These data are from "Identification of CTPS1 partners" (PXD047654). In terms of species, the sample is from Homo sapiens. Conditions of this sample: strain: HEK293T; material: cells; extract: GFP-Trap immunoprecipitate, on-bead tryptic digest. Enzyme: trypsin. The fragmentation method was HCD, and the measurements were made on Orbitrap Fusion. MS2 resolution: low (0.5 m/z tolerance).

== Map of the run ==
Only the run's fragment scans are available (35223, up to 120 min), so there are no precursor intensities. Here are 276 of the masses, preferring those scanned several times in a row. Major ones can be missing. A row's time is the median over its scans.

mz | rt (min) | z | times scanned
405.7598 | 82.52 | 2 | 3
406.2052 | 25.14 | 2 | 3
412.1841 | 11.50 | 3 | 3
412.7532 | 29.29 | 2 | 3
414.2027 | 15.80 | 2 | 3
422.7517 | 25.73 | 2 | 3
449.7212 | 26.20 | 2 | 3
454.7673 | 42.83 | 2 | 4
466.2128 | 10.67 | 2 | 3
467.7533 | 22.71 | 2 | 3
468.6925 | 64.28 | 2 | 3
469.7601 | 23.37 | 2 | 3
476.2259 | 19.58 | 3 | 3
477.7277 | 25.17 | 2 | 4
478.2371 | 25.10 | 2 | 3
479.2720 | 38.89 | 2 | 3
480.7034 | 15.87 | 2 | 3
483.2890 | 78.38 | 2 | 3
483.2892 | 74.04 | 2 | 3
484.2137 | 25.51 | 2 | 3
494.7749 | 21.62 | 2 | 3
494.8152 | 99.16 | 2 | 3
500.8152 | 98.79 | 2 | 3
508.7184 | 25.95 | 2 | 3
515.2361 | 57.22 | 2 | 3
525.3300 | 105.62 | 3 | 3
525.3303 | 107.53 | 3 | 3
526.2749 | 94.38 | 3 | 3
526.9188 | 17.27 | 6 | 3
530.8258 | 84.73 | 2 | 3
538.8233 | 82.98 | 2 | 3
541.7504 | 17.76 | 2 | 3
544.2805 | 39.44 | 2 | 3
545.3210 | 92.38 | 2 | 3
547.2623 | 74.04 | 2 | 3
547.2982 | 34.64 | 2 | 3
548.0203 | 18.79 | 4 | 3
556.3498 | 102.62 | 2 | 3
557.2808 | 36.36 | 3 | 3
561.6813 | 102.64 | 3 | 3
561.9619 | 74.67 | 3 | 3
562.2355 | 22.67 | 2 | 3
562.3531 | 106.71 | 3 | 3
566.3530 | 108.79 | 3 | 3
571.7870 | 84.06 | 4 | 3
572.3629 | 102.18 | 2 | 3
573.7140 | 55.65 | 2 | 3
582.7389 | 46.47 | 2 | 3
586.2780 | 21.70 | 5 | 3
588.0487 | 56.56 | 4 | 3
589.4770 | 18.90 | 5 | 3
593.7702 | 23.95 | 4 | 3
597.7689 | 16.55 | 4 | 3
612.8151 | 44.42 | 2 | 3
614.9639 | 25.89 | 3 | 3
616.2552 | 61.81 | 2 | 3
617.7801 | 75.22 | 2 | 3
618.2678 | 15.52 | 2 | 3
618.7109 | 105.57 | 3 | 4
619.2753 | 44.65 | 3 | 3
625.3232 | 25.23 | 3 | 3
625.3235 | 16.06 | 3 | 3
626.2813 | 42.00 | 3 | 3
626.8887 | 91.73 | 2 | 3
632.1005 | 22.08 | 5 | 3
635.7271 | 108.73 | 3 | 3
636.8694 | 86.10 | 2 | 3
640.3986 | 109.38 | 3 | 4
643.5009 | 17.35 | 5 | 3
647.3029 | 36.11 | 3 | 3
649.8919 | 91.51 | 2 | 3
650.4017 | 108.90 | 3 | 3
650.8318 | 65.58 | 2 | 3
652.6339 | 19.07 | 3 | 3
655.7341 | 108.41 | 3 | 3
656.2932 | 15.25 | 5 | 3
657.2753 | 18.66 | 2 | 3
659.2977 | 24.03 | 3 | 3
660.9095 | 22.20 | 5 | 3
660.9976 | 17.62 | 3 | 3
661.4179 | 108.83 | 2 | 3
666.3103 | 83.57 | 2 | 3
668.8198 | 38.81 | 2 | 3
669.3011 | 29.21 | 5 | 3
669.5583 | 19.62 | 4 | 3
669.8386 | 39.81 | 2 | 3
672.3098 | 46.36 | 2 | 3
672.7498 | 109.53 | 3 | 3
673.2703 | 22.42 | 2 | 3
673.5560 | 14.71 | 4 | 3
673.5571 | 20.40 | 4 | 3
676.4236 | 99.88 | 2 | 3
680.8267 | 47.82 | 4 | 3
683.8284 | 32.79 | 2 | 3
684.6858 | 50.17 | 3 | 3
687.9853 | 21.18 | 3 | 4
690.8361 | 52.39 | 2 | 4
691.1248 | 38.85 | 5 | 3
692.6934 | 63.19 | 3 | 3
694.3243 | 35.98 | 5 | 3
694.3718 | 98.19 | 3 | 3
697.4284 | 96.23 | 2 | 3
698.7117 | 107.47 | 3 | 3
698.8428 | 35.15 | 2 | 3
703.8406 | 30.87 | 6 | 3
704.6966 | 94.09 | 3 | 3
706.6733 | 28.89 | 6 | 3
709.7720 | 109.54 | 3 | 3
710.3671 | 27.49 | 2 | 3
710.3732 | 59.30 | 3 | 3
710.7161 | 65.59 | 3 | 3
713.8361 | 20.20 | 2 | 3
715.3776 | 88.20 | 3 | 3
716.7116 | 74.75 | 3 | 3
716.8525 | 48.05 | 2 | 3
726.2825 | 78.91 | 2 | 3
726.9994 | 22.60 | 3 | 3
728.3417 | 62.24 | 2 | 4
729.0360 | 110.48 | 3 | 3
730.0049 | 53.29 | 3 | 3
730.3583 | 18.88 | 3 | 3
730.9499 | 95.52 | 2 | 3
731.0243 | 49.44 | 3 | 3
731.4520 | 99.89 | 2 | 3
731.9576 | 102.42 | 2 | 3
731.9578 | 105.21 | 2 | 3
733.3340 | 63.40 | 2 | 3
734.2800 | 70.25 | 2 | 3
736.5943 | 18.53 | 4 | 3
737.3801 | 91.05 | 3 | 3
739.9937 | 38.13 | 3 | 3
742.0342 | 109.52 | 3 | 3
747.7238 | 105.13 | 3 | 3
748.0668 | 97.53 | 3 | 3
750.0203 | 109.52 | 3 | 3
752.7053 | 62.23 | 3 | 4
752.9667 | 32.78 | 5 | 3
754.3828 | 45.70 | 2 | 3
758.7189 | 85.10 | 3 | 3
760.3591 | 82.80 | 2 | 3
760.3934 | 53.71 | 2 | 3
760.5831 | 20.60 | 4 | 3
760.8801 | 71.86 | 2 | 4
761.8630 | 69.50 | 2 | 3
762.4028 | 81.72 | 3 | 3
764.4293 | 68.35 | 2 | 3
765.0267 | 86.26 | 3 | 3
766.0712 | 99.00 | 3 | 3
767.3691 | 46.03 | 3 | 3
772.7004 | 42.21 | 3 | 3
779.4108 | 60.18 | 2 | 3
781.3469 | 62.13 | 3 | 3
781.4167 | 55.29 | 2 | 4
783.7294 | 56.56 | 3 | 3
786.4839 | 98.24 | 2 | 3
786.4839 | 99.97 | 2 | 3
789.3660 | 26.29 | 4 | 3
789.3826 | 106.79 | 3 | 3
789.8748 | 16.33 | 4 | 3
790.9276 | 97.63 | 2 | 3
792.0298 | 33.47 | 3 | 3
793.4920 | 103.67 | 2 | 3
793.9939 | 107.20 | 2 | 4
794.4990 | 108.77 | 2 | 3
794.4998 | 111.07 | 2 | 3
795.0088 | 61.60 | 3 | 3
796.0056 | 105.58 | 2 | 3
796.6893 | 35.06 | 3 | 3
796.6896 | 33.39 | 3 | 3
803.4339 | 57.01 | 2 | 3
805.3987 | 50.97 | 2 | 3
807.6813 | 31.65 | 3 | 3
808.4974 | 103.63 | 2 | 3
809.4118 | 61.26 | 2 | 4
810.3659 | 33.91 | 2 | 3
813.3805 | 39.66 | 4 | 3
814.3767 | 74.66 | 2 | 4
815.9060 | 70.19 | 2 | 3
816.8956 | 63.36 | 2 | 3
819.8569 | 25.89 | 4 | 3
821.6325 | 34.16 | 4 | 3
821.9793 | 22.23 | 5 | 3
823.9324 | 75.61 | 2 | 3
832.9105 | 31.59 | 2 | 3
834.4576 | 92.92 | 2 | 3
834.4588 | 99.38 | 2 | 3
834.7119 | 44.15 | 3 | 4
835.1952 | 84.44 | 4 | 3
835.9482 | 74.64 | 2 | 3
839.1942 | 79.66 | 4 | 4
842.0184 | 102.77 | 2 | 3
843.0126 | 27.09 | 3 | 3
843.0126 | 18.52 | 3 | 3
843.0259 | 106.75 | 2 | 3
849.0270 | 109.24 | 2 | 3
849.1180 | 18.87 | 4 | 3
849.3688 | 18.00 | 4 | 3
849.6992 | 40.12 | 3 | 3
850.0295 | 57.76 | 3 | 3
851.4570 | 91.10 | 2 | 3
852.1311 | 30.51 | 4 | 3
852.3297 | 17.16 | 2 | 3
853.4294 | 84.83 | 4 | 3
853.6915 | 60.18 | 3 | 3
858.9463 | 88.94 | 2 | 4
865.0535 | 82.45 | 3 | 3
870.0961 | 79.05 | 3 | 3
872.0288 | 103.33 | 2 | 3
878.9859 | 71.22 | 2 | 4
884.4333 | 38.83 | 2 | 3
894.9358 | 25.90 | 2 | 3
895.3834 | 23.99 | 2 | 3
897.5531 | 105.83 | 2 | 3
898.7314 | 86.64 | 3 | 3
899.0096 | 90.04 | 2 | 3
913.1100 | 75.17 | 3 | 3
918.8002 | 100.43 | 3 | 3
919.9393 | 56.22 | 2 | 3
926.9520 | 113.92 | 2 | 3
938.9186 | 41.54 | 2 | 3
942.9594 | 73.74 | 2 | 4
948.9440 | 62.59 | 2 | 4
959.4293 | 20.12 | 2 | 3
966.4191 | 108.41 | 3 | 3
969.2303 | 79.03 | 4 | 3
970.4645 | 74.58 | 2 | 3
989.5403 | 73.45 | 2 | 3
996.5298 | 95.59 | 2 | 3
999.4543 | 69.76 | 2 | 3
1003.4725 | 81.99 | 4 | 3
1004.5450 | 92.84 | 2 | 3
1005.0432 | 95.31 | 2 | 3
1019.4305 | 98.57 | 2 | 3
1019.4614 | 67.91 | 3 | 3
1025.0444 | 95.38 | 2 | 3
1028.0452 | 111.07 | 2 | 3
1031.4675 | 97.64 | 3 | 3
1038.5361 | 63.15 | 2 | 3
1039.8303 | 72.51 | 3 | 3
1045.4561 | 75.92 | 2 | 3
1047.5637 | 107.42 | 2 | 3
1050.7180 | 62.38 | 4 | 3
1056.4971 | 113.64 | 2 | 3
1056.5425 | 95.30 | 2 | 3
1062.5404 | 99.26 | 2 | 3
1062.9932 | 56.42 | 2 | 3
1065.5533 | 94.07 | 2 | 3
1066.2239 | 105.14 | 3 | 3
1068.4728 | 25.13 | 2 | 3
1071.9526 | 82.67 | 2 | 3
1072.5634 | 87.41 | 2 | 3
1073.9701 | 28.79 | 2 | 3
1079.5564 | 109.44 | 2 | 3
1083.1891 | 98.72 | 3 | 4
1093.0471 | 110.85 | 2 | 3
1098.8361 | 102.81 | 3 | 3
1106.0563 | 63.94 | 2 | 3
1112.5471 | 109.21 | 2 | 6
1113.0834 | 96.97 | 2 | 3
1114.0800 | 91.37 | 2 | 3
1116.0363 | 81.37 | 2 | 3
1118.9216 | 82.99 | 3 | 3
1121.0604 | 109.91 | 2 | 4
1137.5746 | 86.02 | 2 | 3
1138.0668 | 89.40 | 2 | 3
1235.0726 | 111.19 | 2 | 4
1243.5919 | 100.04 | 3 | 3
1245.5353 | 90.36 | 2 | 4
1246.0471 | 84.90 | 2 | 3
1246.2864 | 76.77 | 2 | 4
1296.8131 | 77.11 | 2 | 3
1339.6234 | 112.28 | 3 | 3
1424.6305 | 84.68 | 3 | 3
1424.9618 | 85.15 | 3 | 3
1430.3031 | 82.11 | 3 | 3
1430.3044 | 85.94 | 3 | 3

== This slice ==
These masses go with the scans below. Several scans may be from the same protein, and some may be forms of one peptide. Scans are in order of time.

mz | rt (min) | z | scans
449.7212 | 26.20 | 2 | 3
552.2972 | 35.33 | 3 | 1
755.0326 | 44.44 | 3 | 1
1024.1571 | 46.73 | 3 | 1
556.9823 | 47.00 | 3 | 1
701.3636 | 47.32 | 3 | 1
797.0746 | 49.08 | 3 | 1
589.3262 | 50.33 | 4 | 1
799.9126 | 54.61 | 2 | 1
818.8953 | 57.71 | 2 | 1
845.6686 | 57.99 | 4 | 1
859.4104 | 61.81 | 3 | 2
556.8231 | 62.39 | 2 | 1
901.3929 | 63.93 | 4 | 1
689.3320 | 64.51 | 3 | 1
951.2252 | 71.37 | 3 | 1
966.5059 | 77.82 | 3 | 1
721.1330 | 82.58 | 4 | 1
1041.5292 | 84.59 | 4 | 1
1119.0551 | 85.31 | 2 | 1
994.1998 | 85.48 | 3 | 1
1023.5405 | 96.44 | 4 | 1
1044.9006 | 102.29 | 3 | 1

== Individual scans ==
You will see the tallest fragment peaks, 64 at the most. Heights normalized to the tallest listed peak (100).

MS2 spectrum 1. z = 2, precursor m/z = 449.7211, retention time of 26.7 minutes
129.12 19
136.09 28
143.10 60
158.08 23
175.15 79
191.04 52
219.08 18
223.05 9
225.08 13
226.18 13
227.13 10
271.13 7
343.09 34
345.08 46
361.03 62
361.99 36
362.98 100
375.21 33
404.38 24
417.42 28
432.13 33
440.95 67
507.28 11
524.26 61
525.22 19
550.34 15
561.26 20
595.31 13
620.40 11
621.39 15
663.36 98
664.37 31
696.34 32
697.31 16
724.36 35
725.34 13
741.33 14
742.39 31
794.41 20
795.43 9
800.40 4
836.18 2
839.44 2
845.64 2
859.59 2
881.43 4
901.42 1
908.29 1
Ranked matches: none found

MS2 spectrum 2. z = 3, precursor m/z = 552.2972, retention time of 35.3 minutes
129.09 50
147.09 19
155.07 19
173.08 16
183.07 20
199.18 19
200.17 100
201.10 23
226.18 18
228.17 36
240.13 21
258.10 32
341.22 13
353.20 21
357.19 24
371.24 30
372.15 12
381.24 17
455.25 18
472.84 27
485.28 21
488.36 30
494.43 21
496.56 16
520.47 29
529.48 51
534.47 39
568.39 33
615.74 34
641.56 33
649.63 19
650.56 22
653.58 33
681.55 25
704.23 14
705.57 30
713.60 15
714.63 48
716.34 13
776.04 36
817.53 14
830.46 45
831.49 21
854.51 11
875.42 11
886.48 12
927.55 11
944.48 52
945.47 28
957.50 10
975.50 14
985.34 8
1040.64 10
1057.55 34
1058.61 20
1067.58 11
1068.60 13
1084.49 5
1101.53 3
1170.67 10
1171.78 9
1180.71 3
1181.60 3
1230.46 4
Ranked matches:
* NLEQILNGGESPKQK (0.99)
Annotation: 129.09 [y1-H2O], 147.09 [y1], 200.17 [a2], 228.17 [b2], 357.19 [b3], 472.84 [y9^2+], 485.28 [b4], 520.47 [y10-H2O^2+], 529.48 [y10^2+], 705.57 [y13-H2O^2+], 714.63 [y13^2+], 716.34 [y6], 830.46 [y8], 831.49 [y8 iso1], 944.48 [y9], 945.47 [y9 iso1], 1057.55 [y10], 1058.61 [y10 iso1], 1068.60 [b10], 1170.67 [y11], 1171.78 [y11 iso1]

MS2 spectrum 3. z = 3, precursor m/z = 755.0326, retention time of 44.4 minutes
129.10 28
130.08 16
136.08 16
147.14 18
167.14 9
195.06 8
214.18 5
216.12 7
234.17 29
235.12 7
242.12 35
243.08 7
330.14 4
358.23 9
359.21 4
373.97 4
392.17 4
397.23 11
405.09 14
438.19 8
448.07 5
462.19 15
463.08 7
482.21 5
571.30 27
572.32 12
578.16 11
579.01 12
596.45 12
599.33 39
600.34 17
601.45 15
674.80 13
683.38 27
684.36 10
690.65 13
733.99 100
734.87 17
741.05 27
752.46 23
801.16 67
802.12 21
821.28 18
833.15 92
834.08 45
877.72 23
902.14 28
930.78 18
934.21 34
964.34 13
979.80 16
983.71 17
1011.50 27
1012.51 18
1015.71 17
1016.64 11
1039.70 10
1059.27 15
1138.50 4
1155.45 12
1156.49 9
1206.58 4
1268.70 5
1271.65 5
Ranked matches:
* [+42.0106]-AQYGHPSPLGM[+15.9949]AAREELYSK (0.99)
Annotation: 129.10 [y1-H2O], 136.08 [imm. Y], 147.14 [y1], 214.18 [a2], 216.12 [y2-H2O], 234.17 [y2], 242.12 [b2], 392.17 [b7^2+], 397.23 [y3], 405.09 [b3], 462.19 [b4], 571.30 [a5], 599.33 [b5 or b11^2+], 674.80 [y18^3+], 683.38 [y12-H2O^2+], 741.05 [y13^2+], 833.15 [y15^2+], 877.72 [b16^2+], 934.21 [b17^2+], 1011.50 [y18^2+], 1015.71 [b18^2+], 1059.27 [b19^2+], 1268.70 [b12]

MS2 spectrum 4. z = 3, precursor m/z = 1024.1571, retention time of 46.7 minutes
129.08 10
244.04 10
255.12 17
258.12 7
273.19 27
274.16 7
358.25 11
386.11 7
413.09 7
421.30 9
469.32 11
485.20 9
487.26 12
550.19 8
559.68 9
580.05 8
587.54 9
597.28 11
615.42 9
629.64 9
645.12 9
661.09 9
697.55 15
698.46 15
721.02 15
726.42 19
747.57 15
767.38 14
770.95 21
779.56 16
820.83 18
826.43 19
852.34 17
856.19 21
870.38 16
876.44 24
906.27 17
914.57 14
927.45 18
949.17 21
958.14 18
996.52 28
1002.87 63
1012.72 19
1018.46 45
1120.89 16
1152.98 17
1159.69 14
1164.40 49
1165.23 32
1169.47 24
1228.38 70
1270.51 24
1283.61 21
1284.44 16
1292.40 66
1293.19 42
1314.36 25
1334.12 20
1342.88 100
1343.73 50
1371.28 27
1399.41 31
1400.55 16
Ranked matches:
* GSQITQQSTNQSRNPATTNQTEFERVF isolated at M+1 (0.30)
* GSQITQQSTN[+0.9840]QSRNPATTNQTEFERVF (0.25)
* GSQITQQSTNQSRN[+0.9840]PATTNQTEFERVF (0.10)
* GSQITQQ[+0.9840]STNQSRNPATTNQTEFERVF (0.10)
Annotation (top candidate): 255.12 [b3-H2O], 273.19 [b3], 386.11 [b4], 421.30 [y3], 487.26 [b5], 550.19 [y4], 597.28 [b6-H2O], 615.42 [b6], 747.57 [y19^3+], 826.43 [y6], 927.45 [y7], 949.17 [y16^2+], 1012.72 [y17^2+], 1120.89 [y19^2+], 1164.40 [y20^2+], 1169.47 [y9], 1228.38 [y21^2+], 1270.51 [y10], 1292.40 [y22^2+], 1342.88 [y23^2+], 1399.41 [y24^2+]

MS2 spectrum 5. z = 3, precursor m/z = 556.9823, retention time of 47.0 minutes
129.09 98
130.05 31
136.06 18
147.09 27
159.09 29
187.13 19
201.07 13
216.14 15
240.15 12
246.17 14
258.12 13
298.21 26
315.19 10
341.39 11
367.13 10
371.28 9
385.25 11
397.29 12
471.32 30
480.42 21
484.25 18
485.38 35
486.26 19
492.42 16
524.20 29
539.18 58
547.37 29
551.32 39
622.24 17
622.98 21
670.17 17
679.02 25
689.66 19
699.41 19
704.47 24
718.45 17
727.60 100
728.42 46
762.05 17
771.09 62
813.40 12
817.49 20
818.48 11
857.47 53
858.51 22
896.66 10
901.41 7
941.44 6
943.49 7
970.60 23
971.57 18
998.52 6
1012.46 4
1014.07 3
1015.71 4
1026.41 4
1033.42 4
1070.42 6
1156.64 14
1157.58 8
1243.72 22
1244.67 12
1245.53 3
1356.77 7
Ranked matches:
* KSPLSWIEEKGPGLK (0.99)
Annotation: 129.09 [y1-H2O], 147.09 [y1], 159.09 [imm. W], 216.14 [b2], 397.29 [y4-NH3], 471.32 [y5], 485.38 [y13^3+ or a5], 551.32 [parent-H2O^3+], 622.24 [y11^2+], 679.02 [y12^2+], 699.41 [b6], 718.45 [y13-H2O^2+], 727.60 [y13^2+], 762.05 [b14^2+ or y14-H2O^2+], 771.09 [y14^2+], 857.47 [y8], 858.51 [y8 iso1], 941.44 [b8], 970.60 [y9], 1070.42 [b9], 1156.64 [y10], 1157.58 [y10 iso1], 1243.72 [y11], 1244.67 [y11 iso1], 1356.77 [y12]

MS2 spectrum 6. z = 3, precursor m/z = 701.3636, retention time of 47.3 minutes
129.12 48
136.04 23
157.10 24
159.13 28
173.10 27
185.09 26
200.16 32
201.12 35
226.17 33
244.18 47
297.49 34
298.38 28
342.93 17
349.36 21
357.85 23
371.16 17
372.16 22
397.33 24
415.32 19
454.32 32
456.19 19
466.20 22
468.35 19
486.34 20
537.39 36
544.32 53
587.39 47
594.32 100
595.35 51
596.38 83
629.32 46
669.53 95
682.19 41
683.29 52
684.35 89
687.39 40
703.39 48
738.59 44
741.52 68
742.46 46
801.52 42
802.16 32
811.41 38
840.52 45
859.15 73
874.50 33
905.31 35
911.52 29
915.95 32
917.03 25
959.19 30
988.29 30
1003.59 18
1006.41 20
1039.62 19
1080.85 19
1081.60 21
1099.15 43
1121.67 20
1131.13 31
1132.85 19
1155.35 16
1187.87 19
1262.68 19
Ranked matches:
* KAIGGEFSDTNAAVEGTPLPK (0.99)
Annotation: 129.12 [y1-H2O], 157.10 [b3^2+], 200.16 [b2], 226.17 [y2-H2O], 244.18 [y2], 371.16 [y7^2+], 454.32 [y4], 456.19 [y9^2+], 596.38 [b12^2+], 703.39 [b7], 741.52 [y7], 840.52 [y8], 905.31 [b9], 911.52 [y9], 1006.41 [b10], 1262.68 [b13]

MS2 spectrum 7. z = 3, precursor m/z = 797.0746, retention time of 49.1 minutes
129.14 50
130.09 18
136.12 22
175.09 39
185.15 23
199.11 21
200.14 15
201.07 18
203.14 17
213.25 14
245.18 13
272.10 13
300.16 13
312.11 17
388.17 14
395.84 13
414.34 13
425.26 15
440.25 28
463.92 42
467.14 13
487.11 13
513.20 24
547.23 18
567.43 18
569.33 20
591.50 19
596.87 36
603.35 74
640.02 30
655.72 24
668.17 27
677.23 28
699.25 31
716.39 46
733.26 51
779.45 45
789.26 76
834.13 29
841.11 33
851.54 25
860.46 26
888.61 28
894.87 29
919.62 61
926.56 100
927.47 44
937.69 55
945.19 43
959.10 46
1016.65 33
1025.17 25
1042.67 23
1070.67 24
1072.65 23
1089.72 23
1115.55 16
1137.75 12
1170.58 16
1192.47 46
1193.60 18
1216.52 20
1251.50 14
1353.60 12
Ranked matches:
* IVKGYTLADEEEDPLIYQHR (0.99)
Annotation: 136.12 [imm. Y], 175.09 [y1], 185.15 [a2], 213.25 [b2], 312.11 [y2], 388.17 [b7^2+], 440.25 [y3], 463.92 [y7^2+], 603.35 [y4], 716.39 [y5], 926.56 [y7], 927.47 [y7 iso1], 1025.17 [y17^2+], 1170.58 [y9]

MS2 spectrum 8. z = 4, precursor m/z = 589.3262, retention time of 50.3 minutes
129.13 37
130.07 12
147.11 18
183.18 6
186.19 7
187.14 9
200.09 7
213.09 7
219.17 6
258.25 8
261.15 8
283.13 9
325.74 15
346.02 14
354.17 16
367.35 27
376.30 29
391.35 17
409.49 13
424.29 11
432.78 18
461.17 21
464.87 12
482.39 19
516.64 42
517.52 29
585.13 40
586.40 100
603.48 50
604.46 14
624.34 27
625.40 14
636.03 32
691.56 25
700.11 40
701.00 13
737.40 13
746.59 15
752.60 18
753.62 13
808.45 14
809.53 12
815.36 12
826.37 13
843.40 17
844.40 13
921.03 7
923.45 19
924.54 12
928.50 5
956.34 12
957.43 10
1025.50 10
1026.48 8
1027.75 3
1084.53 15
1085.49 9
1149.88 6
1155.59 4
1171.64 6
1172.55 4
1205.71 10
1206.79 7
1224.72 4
Ranked matches:
* DRLQHTLVSVPGKDAIYSLGGK (0.99)
Annotation: 129.13 [y1-H2O], 147.11 [y1], 186.19 [y2-H2O], 187.14 [y2-NH3], 261.15 [y3], 325.74 [b5^2+], 376.30 [b6^2+], 432.78 [b7^2+], 461.17 [y5], 464.87 [y14^3+], 482.39 [b8^2+], 516.64 [b14^3+], 585.13 [parent-H2O^4+], 603.48 [y12^2+], 624.34 [y6], 625.40 [y6 iso1], 737.40 [y7], 808.45 [y8], 923.45 [y9], 924.54 [y9 iso1], 1205.71 [y12], 1206.79 [y12 iso1]

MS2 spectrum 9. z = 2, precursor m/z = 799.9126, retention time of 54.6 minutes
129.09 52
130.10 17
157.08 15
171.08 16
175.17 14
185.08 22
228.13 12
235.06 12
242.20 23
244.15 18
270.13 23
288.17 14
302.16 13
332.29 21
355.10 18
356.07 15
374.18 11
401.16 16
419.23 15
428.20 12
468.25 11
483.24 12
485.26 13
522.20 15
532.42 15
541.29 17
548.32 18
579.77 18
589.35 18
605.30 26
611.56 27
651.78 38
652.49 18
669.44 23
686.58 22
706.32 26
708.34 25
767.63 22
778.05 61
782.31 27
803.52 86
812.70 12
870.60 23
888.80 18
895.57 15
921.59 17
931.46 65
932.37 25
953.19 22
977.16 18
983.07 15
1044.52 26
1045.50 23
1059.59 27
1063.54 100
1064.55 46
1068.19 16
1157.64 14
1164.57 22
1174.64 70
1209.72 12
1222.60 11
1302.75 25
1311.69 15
Ranked matches:
* TSVFTPAYGSVTNVR (0.85)
Annotation: 157.08 [y1-H2O], 171.08 [b2-H2O], 175.17 [y1], 270.13 [b3-H2O], 288.17 [b3], 532.42 [y10^2+], 605.30 [a6], 895.57 [y8], 1063.54 [y10], 1064.55 [y10 iso1], 1164.57 [y11], 1311.69 [y12]

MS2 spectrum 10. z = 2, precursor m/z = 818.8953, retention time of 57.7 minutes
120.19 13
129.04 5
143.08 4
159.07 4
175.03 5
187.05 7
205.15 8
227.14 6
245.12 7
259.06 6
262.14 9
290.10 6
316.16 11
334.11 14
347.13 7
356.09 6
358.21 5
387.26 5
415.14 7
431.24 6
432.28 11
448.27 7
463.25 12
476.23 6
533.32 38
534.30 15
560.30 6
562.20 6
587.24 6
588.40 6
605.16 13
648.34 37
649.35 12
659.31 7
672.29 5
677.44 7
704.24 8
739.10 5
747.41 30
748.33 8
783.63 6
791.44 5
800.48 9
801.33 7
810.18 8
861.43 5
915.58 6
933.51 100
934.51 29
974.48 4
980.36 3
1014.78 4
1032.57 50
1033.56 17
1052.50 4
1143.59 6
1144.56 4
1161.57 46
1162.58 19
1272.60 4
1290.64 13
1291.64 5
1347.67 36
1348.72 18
Ranked matches:
* AAFGEEVDAVDTGISR (0.99)
Annotation: 120.19 [imm. F], 143.08 [b2], 175.03 [y1], 245.12 [y2-NH3], 262.14 [y2 or a3], 290.10 [b3], 347.13 [b4], 358.21 [y3-NH3], 415.14 [y4-NH3], 432.28 [y4], 448.27 [a5], 476.23 [b5], 533.32 [y5], 534.30 [y5 iso1], 587.24 [b6-H2O], 605.16 [b6], 648.34 [y6], 649.35 [y6 iso1], 704.24 [b7], 747.41 [y7], 748.33 [y7 iso1], 783.63 [y15^2+], 791.44 [a8], 800.48 [y8-H2O], 915.58 [y9-H2O], 933.51 [y9], 934.51 [y9 iso1], 1032.57 [y10], 1033.56 [y10 iso1], 1143.59 [y11-H2O], 1161.57 [y11], 1162.58 [y11 iso1], 1272.60 [y12-H2O], 1290.64 [y12], 1291.64 [y12 iso1], 1347.67 [y13], 1348.72 [y13 iso1]

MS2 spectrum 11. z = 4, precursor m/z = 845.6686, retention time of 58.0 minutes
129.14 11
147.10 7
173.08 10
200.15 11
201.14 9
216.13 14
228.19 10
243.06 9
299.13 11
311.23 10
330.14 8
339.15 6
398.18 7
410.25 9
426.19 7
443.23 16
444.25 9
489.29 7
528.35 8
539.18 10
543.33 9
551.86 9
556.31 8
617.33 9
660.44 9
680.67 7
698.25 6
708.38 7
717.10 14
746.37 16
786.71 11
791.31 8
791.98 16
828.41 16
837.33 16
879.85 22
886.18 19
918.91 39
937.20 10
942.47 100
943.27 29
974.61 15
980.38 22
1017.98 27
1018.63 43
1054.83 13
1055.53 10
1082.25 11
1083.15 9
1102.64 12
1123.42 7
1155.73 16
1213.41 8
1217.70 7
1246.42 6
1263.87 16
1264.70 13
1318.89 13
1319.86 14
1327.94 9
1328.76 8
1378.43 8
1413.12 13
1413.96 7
Ranked matches:
* LSQNIAVQTDFKTADSEVNTDQDIEKNLDK (0.99)
Annotation: 129.14 [y1-H2O], 147.10 [y1], 173.08 [a2], 311.23 [b3-H2O], 426.19 [b4-NH3], 443.23 [b4], 489.29 [y4], 528.35 [a5], 551.86 [y9^2+], 556.31 [b5], 617.33 [y5], 708.38 [b7-H2O], 717.10 [y12^2+], 746.37 [y6], 918.91 [y24^3+], 942.47 [y25^3+], 974.61 [y8], 1017.98 [y18^2+ or y27^3+], 1082.25 [y19^2+ or b20^2+], 1102.64 [y9], 1155.73 [y20^2+], 1213.41 [y21^2+], 1263.87 [y22^2+], 1318.89 [y11 or y23-H2O^2+], 1327.94 [y23^2+], 1413.12 [y25^2+]

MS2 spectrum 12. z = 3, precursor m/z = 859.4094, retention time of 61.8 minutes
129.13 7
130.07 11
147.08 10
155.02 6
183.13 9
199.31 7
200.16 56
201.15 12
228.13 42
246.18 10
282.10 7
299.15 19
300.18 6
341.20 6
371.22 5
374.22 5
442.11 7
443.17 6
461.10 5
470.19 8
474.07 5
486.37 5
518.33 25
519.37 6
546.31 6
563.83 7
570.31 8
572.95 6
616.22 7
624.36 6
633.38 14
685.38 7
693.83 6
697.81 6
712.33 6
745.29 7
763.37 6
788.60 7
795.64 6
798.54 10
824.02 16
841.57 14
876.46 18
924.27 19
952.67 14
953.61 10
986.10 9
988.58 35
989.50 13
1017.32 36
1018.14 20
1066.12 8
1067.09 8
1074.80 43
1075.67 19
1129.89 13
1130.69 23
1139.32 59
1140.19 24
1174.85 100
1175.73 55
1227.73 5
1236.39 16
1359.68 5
Ranked matches:
* NLAEDGETVAREATELNEDGSQVK isolated at M+1 (0.99)
Annotation: 129.13 [y1-H2O], 130.07 [y1-NH3], 147.08 [y1], 200.16 [a2], 228.13 [b2], 246.18 [y2], 282.10 [b3-NH3], 299.15 [b3], 374.22 [y3], 518.33 [y5], 519.37 [y5 iso1], 633.38 [y6], 712.33 [b7-NH3], 745.29 [y7-NH3], 788.60 [y14^2+], 824.02 [y15^2+], 841.57 [b16-H2O^2+], 876.46 [y8], 924.27 [y17^2+], 988.58 [y18^2+], 989.50 [y9], 1017.32 [y19^2+], 1074.80 [y20^2+], 1139.32 [y21^2+], 1174.85 [y22^2+]

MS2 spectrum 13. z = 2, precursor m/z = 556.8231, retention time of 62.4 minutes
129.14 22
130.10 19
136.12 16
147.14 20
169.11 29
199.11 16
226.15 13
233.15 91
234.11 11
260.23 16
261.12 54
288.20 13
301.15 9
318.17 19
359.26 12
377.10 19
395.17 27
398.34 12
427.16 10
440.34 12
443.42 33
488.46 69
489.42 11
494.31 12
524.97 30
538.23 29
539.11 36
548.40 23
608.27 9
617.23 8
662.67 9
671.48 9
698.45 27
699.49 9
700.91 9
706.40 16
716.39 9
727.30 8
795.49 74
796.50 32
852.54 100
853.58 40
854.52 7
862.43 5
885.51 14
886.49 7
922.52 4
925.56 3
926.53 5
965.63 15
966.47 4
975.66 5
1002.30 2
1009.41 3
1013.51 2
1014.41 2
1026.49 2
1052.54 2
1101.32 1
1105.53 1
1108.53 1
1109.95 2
Ranked matches:
* M[+15.9949]LGPPLEVLK (0.99)
Annotation: 129.14 [y1-H2O], 147.14 [y1], 233.15 [a2], 260.23 [y2], 261.12 [b2], 301.15 [y5^2+ or b3-NH3], 318.17 [b3], 359.26 [y3], 398.34 [y7^2+], 488.46 [y4], 489.42 [y4 iso1], 494.31 [b5-H2O], 698.45 [y6], 699.49 [y6 iso1], 795.49 [y7], 796.50 [y7 iso1], 852.54 [y8], 853.58 [y8 iso1], 965.63 [y9]

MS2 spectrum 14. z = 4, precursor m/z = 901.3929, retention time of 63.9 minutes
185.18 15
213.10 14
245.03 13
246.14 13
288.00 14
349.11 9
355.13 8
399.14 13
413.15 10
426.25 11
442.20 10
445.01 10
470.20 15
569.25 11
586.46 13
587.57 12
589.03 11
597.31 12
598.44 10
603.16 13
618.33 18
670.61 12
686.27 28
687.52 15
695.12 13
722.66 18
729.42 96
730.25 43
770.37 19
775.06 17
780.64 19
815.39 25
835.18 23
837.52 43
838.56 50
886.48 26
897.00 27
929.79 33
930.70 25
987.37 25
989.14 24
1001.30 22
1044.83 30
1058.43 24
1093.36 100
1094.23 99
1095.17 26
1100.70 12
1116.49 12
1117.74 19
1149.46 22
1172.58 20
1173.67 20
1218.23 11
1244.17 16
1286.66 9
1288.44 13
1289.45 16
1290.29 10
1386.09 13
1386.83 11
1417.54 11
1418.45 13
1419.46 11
Ranked matches:
* HSTSGTDEGEDGDEPDDGSN[+0.9840]DVVDLLPRTEISDK (0.65)
* HSTSGTDEGEDGDEPDDGSNDVVDLLPRTEISDK isolated at M+1 (0.20)
Deamidation and a 13C precursor both add about 1 Da.
Annotation (top candidate): 245.03 [y2-NH3], 349.11 [y3], 413.15 [b4], 442.20 [a5], 470.20 [b5], 586.46 [y10^2+], 686.27 [b7], 729.42 [y20^3+], 815.39 [b8 or b16^2+], 897.00 [parent-H2O^4+], 929.79 [y17^2+], 987.37 [y18^2+], 1001.30 [b10], 1044.83 [y19^2+], 1058.43 [y9], 1093.36 [y31^3+ or y20^2+], 1116.49 [b11], 1244.17 [y23^2+], 1286.66 [y11], 1288.44 [b13], 1417.54 [b14]

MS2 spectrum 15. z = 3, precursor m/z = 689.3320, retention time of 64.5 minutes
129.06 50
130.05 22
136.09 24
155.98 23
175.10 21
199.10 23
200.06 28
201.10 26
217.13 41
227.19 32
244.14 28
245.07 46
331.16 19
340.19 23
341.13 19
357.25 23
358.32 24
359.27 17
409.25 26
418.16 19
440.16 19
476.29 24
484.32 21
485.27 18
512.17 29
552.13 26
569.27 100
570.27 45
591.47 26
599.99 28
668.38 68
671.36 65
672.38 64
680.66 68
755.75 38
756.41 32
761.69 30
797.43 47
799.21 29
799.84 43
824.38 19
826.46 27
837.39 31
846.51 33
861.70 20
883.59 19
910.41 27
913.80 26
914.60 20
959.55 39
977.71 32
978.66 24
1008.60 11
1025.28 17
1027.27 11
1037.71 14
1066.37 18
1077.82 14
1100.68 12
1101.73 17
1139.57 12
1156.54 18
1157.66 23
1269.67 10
Ranked matches:
* QAPELSLSSQDLEVGGNQGH (0.99)
Annotation: 155.98 [y1], 200.06 [b2], 409.25 [b4-NH3], 512.17 [y5], 569.27 [y6], 570.27 [y6 iso1], 668.38 [y7], 797.43 [y8], 826.46 [b8], 910.41 [y9], 1139.57 [b11-NH3], 1156.54 [b11], 1269.67 [b12]

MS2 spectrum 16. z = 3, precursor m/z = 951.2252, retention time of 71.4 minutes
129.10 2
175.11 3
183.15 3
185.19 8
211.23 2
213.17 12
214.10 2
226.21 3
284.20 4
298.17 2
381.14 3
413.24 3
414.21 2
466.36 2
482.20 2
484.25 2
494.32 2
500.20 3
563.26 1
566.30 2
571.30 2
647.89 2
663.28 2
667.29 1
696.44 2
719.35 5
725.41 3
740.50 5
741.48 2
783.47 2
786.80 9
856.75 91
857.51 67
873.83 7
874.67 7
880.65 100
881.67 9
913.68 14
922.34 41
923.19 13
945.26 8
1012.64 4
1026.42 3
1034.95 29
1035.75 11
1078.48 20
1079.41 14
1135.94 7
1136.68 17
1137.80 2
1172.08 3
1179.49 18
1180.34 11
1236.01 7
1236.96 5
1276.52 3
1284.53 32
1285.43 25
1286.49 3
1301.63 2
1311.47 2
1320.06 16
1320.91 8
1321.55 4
Ranked matches:
* IVAPISDSPKPPPQRVTLTLPVLNAAR isolated at M+1 (0.90)
Annotation: 175.11 [y1], 185.19 [a2], 213.17 [b2], 284.20 [b3], 381.14 [b4], 413.24 [y4-H2O], 494.32 [b5], 696.44 [b7], 719.35 [y20^3+], 740.50 [y7], 741.48 [y7 iso1], 783.47 [b8], 786.80 [y22^3+], 856.75 [y24^3+], 873.83 [y16^2+], 880.65 [b9 or y25^3+], 922.34 [y17^2+], 945.26 [parent-H2O^3+], 1034.95 [y19^2+], 1078.48 [y20^2+], 1135.94 [y21^2+], 1179.49 [y22^2+], 1236.01 [y23^2+], 1284.53 [y24^2+], 1320.06 [y25^2+]

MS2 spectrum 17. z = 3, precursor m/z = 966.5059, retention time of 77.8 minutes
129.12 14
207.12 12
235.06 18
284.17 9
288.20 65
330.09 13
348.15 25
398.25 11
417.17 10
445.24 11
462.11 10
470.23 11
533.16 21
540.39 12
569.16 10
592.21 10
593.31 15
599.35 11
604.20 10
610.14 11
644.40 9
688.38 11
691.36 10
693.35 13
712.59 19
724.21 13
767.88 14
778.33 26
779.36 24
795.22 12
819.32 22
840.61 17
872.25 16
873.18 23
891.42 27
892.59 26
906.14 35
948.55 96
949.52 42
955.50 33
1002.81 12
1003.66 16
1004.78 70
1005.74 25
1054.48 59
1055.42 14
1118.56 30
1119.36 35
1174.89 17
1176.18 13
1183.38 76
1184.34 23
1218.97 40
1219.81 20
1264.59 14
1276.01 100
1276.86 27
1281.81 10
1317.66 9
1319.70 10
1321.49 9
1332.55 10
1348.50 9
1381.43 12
Ranked matches:
* M[+15.9949]SINAEEVVVGDLVEVKGGDRIPADLR (0.90)
Annotation: 207.12 [a2], 235.06 [b2], 288.20 [y2], 330.09 [b3-H2O], 348.15 [b3], 445.24 [b4-NH3], 462.11 [b4], 533.16 [b5], 599.35 [y11^2+], 604.20 [y17^3+], 819.32 [y15^2+], 840.61 [y7], 955.50 [y8], 1004.78 [y19^2+], 1054.48 [y20^2+], 1118.56 [y21^2+], 1183.38 [y22^2+], 1218.97 [y23^2+], 1276.01 [y24^2+], 1332.55 [y25^2+]

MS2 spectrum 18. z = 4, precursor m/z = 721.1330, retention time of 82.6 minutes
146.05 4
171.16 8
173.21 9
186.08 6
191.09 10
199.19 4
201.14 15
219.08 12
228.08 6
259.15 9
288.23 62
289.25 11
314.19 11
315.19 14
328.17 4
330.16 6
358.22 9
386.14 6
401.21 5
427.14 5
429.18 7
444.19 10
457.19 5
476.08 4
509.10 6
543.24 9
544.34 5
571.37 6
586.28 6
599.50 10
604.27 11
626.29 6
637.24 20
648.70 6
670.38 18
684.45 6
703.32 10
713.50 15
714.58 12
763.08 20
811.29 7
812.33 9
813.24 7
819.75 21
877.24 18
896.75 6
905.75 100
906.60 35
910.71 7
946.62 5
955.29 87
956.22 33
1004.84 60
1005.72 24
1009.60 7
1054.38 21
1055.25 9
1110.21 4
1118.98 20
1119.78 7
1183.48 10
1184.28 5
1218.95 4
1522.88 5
Compared with scan 17, this peptide measures about 15.99 Da lighter. Recurring here: that scan's y2, y11^2+, y15^2+, y17^3+, y19^2+, y21^2+, y22^2+ and y23^2+. Shifted by that mass: scan 17's b2 to 219.08.
Ranked matches:
* MSINAEEVVVGDLVEVKGGDRIPADLR (0.99)
Annotation: 191.09 [a2], 201.14 [b2-H2O], 219.08 [b2], 259.15 [b5^2+], 288.23 [y2], 314.19 [b3-H2O], 386.14 [y3-NH3], 429.18 [b4-NH3], 457.19 [y4-NH3], 476.08 [y13^3+], 509.10 [y14^3+], 571.37 [y5], 599.50 [y11^2+], 604.27 [y17^3+], 637.24 [y18^3+], 670.38 [y19^3+ or b13-H2O^2+], 684.45 [y6], 703.32 [y20^3+], 713.50 [y13^2+], 763.08 [y14^2+], 819.75 [y15^2+], 877.24 [y16^2+], 905.75 [y17^2+], 955.29 [y18^2+ or y8], 1004.84 [y19^2+], 1054.38 [y20^2+ or b10-H2O], 1118.98 [y21^2+], 1183.48 [y22^2+], 1218.95 [y23^2+]

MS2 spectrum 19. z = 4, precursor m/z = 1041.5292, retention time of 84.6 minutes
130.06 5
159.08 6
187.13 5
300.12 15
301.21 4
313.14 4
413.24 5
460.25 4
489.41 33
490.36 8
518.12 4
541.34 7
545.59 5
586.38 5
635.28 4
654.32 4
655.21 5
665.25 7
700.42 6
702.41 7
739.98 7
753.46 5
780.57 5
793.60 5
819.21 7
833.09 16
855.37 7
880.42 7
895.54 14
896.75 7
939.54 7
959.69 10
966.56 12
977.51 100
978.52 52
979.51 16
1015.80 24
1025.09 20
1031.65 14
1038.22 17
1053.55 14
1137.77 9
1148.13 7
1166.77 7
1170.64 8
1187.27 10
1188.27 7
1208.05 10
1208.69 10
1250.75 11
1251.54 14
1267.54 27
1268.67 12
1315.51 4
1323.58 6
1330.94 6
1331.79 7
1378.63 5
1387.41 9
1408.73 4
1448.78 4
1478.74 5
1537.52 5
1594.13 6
Ranked matches:
* GEILQIVNREDPNWWQASHVKEGGSAGLIPSQFLEEK isolated at M+1 (0.50)
* GEILQIVNREDPNWWQ[+0.9840]ASHVKEGGSAGLIPSQFLEEK (0.30)
Deamidation and a 13C precursor both add about 1 Da.
Annotation (top candidate): 130.06 [y1-NH3], 187.13 [b2], 300.12 [b3], 413.24 [b4], 489.41 [y8^2+], 518.12 [y4], 541.34 [b5], 654.32 [b6], 665.25 [y5], 739.98 [b13^2+], 753.46 [b7], 833.09 [b14^2+], 880.42 [y7], 895.54 [y17^2+ or y24^3+], 977.51 [y8], 978.52 [y8 iso1], 1025.09 [b28^3+], 1137.77 [b19^2+], 1170.64 [y31^3+], 1187.27 [b20^2+], 1208.05 [y32^3+], 1250.75 [y33^3+ or b11-NH3], 1251.54 [b21^2+], 1267.54 [b11], 1268.67 [b11 iso1], 1315.51 [b22^2+], 1331.79 [y12], 1478.74 [b13]

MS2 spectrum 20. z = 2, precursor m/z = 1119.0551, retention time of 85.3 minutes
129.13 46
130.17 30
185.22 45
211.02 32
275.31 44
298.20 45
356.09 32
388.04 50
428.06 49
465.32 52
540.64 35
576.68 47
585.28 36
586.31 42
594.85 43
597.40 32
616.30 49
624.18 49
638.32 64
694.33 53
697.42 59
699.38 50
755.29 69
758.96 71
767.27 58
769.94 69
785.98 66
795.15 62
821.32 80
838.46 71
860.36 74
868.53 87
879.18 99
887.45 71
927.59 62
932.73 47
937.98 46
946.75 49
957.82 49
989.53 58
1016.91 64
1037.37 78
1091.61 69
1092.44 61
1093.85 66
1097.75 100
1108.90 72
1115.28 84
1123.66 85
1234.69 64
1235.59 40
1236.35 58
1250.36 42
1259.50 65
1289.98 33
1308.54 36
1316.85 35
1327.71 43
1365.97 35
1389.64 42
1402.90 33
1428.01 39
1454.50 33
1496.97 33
Ranked matches:
* ALIELNM[+15.9949]DSPEELQSYIQK (0.90)
Annotation: 185.22 [b2], 275.31 [y2], 298.20 [b3], 388.04 [y3], 638.32 [y5], 1234.69 [y10], 1235.59 [y10 iso1]

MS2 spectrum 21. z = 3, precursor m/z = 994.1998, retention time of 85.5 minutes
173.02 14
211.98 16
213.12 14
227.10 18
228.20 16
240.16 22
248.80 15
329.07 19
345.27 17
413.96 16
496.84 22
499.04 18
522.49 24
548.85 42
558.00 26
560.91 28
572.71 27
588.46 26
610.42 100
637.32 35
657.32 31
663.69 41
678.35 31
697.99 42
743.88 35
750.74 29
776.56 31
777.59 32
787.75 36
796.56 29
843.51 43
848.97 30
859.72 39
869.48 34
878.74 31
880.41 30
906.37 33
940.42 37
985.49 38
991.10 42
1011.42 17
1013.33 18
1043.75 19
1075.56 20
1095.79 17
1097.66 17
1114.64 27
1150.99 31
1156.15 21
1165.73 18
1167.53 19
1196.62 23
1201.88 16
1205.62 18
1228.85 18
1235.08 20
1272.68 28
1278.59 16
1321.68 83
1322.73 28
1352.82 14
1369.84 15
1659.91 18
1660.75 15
Ranked matches:
* RLLLLFADTAASASASAPAAAAASGDPGPALR (0.90)
Annotation: 248.80 [b4^2+], 522.49 [b9^2+], 558.00 [b10^2+], 610.42 [y6], 637.32 [b12^2+], 869.48 [y9], 878.74 [b18^2+], 940.42 [y10], 985.49 [b21^2+], 1011.42 [y11], 1043.75 [b9], 1097.66 [b10-NH3], 1114.64 [b10], 1272.68 [b12], 1321.68 [y15], 1322.73 [y15 iso1], 1659.91 [b17], 1660.75 [b17 iso1]

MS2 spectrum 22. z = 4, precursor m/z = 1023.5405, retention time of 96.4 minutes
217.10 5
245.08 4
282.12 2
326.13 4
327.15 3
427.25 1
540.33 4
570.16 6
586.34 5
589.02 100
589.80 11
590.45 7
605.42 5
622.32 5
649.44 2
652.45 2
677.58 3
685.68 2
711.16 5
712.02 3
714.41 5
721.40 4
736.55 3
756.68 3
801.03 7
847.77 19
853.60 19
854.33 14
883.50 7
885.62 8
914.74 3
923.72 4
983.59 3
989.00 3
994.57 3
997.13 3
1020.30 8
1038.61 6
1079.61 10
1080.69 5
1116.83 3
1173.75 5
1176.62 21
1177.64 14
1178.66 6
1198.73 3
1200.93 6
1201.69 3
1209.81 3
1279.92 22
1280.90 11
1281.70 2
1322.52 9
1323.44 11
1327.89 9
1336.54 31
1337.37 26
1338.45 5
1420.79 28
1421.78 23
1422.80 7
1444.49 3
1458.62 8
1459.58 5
Ranked matches:
* TEGSSLRDLLHSGPGKLPQTPLDTGIPFPPVFSTSSAGVK (0.90)
Annotation: 540.33 [y11^2+], 589.02 [y12^2+], 605.42 [b11^2+], 649.44 [y7], 714.41 [b7-NH3], 736.55 [y8], 847.77 [b25-H2O^3+ or b25-NH3^3+], 853.60 [b25^3+], 883.50 [y9], 1079.61 [y11], 1080.69 [y11 iso1], 1176.62 [y12], 1177.64 [y12 iso1], 1279.92 [b25^2+], 1336.54 [b26^2+], 1420.79 [y14], 1421.78 [y14 iso1], 1458.62 [b28^2+]

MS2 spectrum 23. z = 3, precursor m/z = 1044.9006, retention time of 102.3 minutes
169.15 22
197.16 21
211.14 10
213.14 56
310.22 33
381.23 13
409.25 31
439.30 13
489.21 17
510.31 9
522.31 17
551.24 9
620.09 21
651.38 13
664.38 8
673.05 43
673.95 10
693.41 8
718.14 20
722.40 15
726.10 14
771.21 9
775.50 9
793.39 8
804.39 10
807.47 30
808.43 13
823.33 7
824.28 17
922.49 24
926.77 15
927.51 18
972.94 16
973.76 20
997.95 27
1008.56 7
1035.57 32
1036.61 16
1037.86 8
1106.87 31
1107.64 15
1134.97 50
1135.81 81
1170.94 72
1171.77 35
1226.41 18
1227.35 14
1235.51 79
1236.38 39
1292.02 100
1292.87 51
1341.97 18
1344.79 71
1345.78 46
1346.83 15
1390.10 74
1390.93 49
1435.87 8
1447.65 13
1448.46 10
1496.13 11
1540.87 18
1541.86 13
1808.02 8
Ranked matches:
* AAPDPVLEAGPVAHGPLPVPLVLDNGSFQVR (0.99)
Annotation: 551.24 [b6], 664.38 [b7], 673.05 [y19^3+ or y12^2+], 693.41 [y6], 722.40 [y13^2+], 771.21 [y14^2+], 793.39 [b8], 807.47 [y7], 808.43 [y7 iso1], 922.49 [y8], 972.94 [y18^2+], 997.95 [y29^3+], 1008.56 [y19^2+], 1035.57 [y9], 1036.61 [y9 iso1], 1106.87 [y21^2+], 1134.97 [y22^2+], 1170.94 [y23^2+], 1226.41 [y24-H2O^2+], 1235.51 [y24^2+], 1292.02 [y25^2+], 1344.79 [y12], 1345.78 [y12 iso1], 1390.10 [y27^2+], 1447.65 [y28^2+], 1496.13 [y29^2+], 1540.87 [y14], 1541.86 [y14 iso1], 1808.02 [y17]

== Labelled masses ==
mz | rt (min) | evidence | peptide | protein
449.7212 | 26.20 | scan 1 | unknown | -
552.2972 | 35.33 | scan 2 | NLEQILNGGESPKQK | STRN3 (or a close relative)
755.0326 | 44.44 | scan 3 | [+42.0106]-AQYGHPSPLGM[+15.9949]AAREELYSK | UBASH3B
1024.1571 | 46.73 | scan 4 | GSQITQQSTNQSRNPATTNQTEFERVF isolated at M+1 (only a guess) | CDK9, if the peptide is right
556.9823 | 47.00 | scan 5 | KSPLSWIEEKGPGLK | BLVRA
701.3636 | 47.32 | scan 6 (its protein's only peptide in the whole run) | KAIGGEFSDTNAAVEGTPLPK | TACC1 (rests on one peptide)
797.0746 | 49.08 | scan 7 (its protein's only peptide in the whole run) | IVKGYTLADEEEDPLIYQHR | MTOR (rests on one peptide)
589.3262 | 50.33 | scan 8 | DRLQHTLVSVPGKDAIYSLGGK | KBTBD4
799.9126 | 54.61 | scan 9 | TSVFTPAYGSVTNVR | -
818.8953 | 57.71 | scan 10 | AAFGEEVDAVDTGISR | DFFA (or a close relative)
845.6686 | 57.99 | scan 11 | LSQNIAVQTDFKTADSEVNTDQDIEKNLDK | RNF214
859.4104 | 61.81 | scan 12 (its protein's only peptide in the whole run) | NLAEDGETVAREATELNEDGSQVK isolated at M+1 | RCCD1 (rests on one peptide)
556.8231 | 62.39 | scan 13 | M[+15.9949]LGPPLEVLK | MASTL
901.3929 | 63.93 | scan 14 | HSTSGTDEGEDGDEPDDGSN[+0.9840]DVVDLLPRTEISDK (uncertain) | CKAP5, if the peptide is right
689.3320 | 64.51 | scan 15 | QAPELSLSSQDLEVGGNQGH | DFFA
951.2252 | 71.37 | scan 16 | IVAPISDSPKPPPQRVTLTLPVLNAAR isolated at M+1 | PGLS
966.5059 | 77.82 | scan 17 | M[+15.9949]SINAEEVVVGDLVEVKGGDRIPADLR | ATP1A1
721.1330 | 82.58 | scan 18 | MSINAEEVVVGDLVEVKGGDRIPADLR | ATP1A1
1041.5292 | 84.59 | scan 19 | GEILQIVNREDPNWWQASHVKEGGSAGLIPSQFLEEK isolated at M+1 (only a guess) | PALS2, if the peptide is right
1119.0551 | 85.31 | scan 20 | ALIELNM[+15.9949]DSPEELQSYIQK | ACTR5
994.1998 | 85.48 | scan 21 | RLLLLFADTAASASASAPAAAAASGDPGPALR | KDM3B
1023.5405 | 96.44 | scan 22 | TEGSSLRDLLHSGPGKLPQTPLDTGIPFPPVFSTSSAGVK | KDM3B
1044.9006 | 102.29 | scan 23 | AAPDPVLEAGPVAHGPLPVPLVLDNGSFQVR | ACTR5

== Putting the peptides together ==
- Scans 10 and 15: 2 peptides of Isoform DFF35 of DNA fragmentation factor subunit alpha (DFFA, O00273-2). These scans cover residues 214-229 and 249-268 of its 268 residues. 1 of the peptides could also come from a close relative.
- Scans 20 and 23: 2 peptides of Actin-related protein 5 (ACTR5, Q9H9F9). These scans cover residues 13-43 and 345-363 of its 607 residues.
- Scans 21 and 22: 2 peptides of Lysine-specific demethylase 3B (KDM3B, Q7LBC6). These scans cover residues 12-43 and 1288-1327 of its 1761 residues.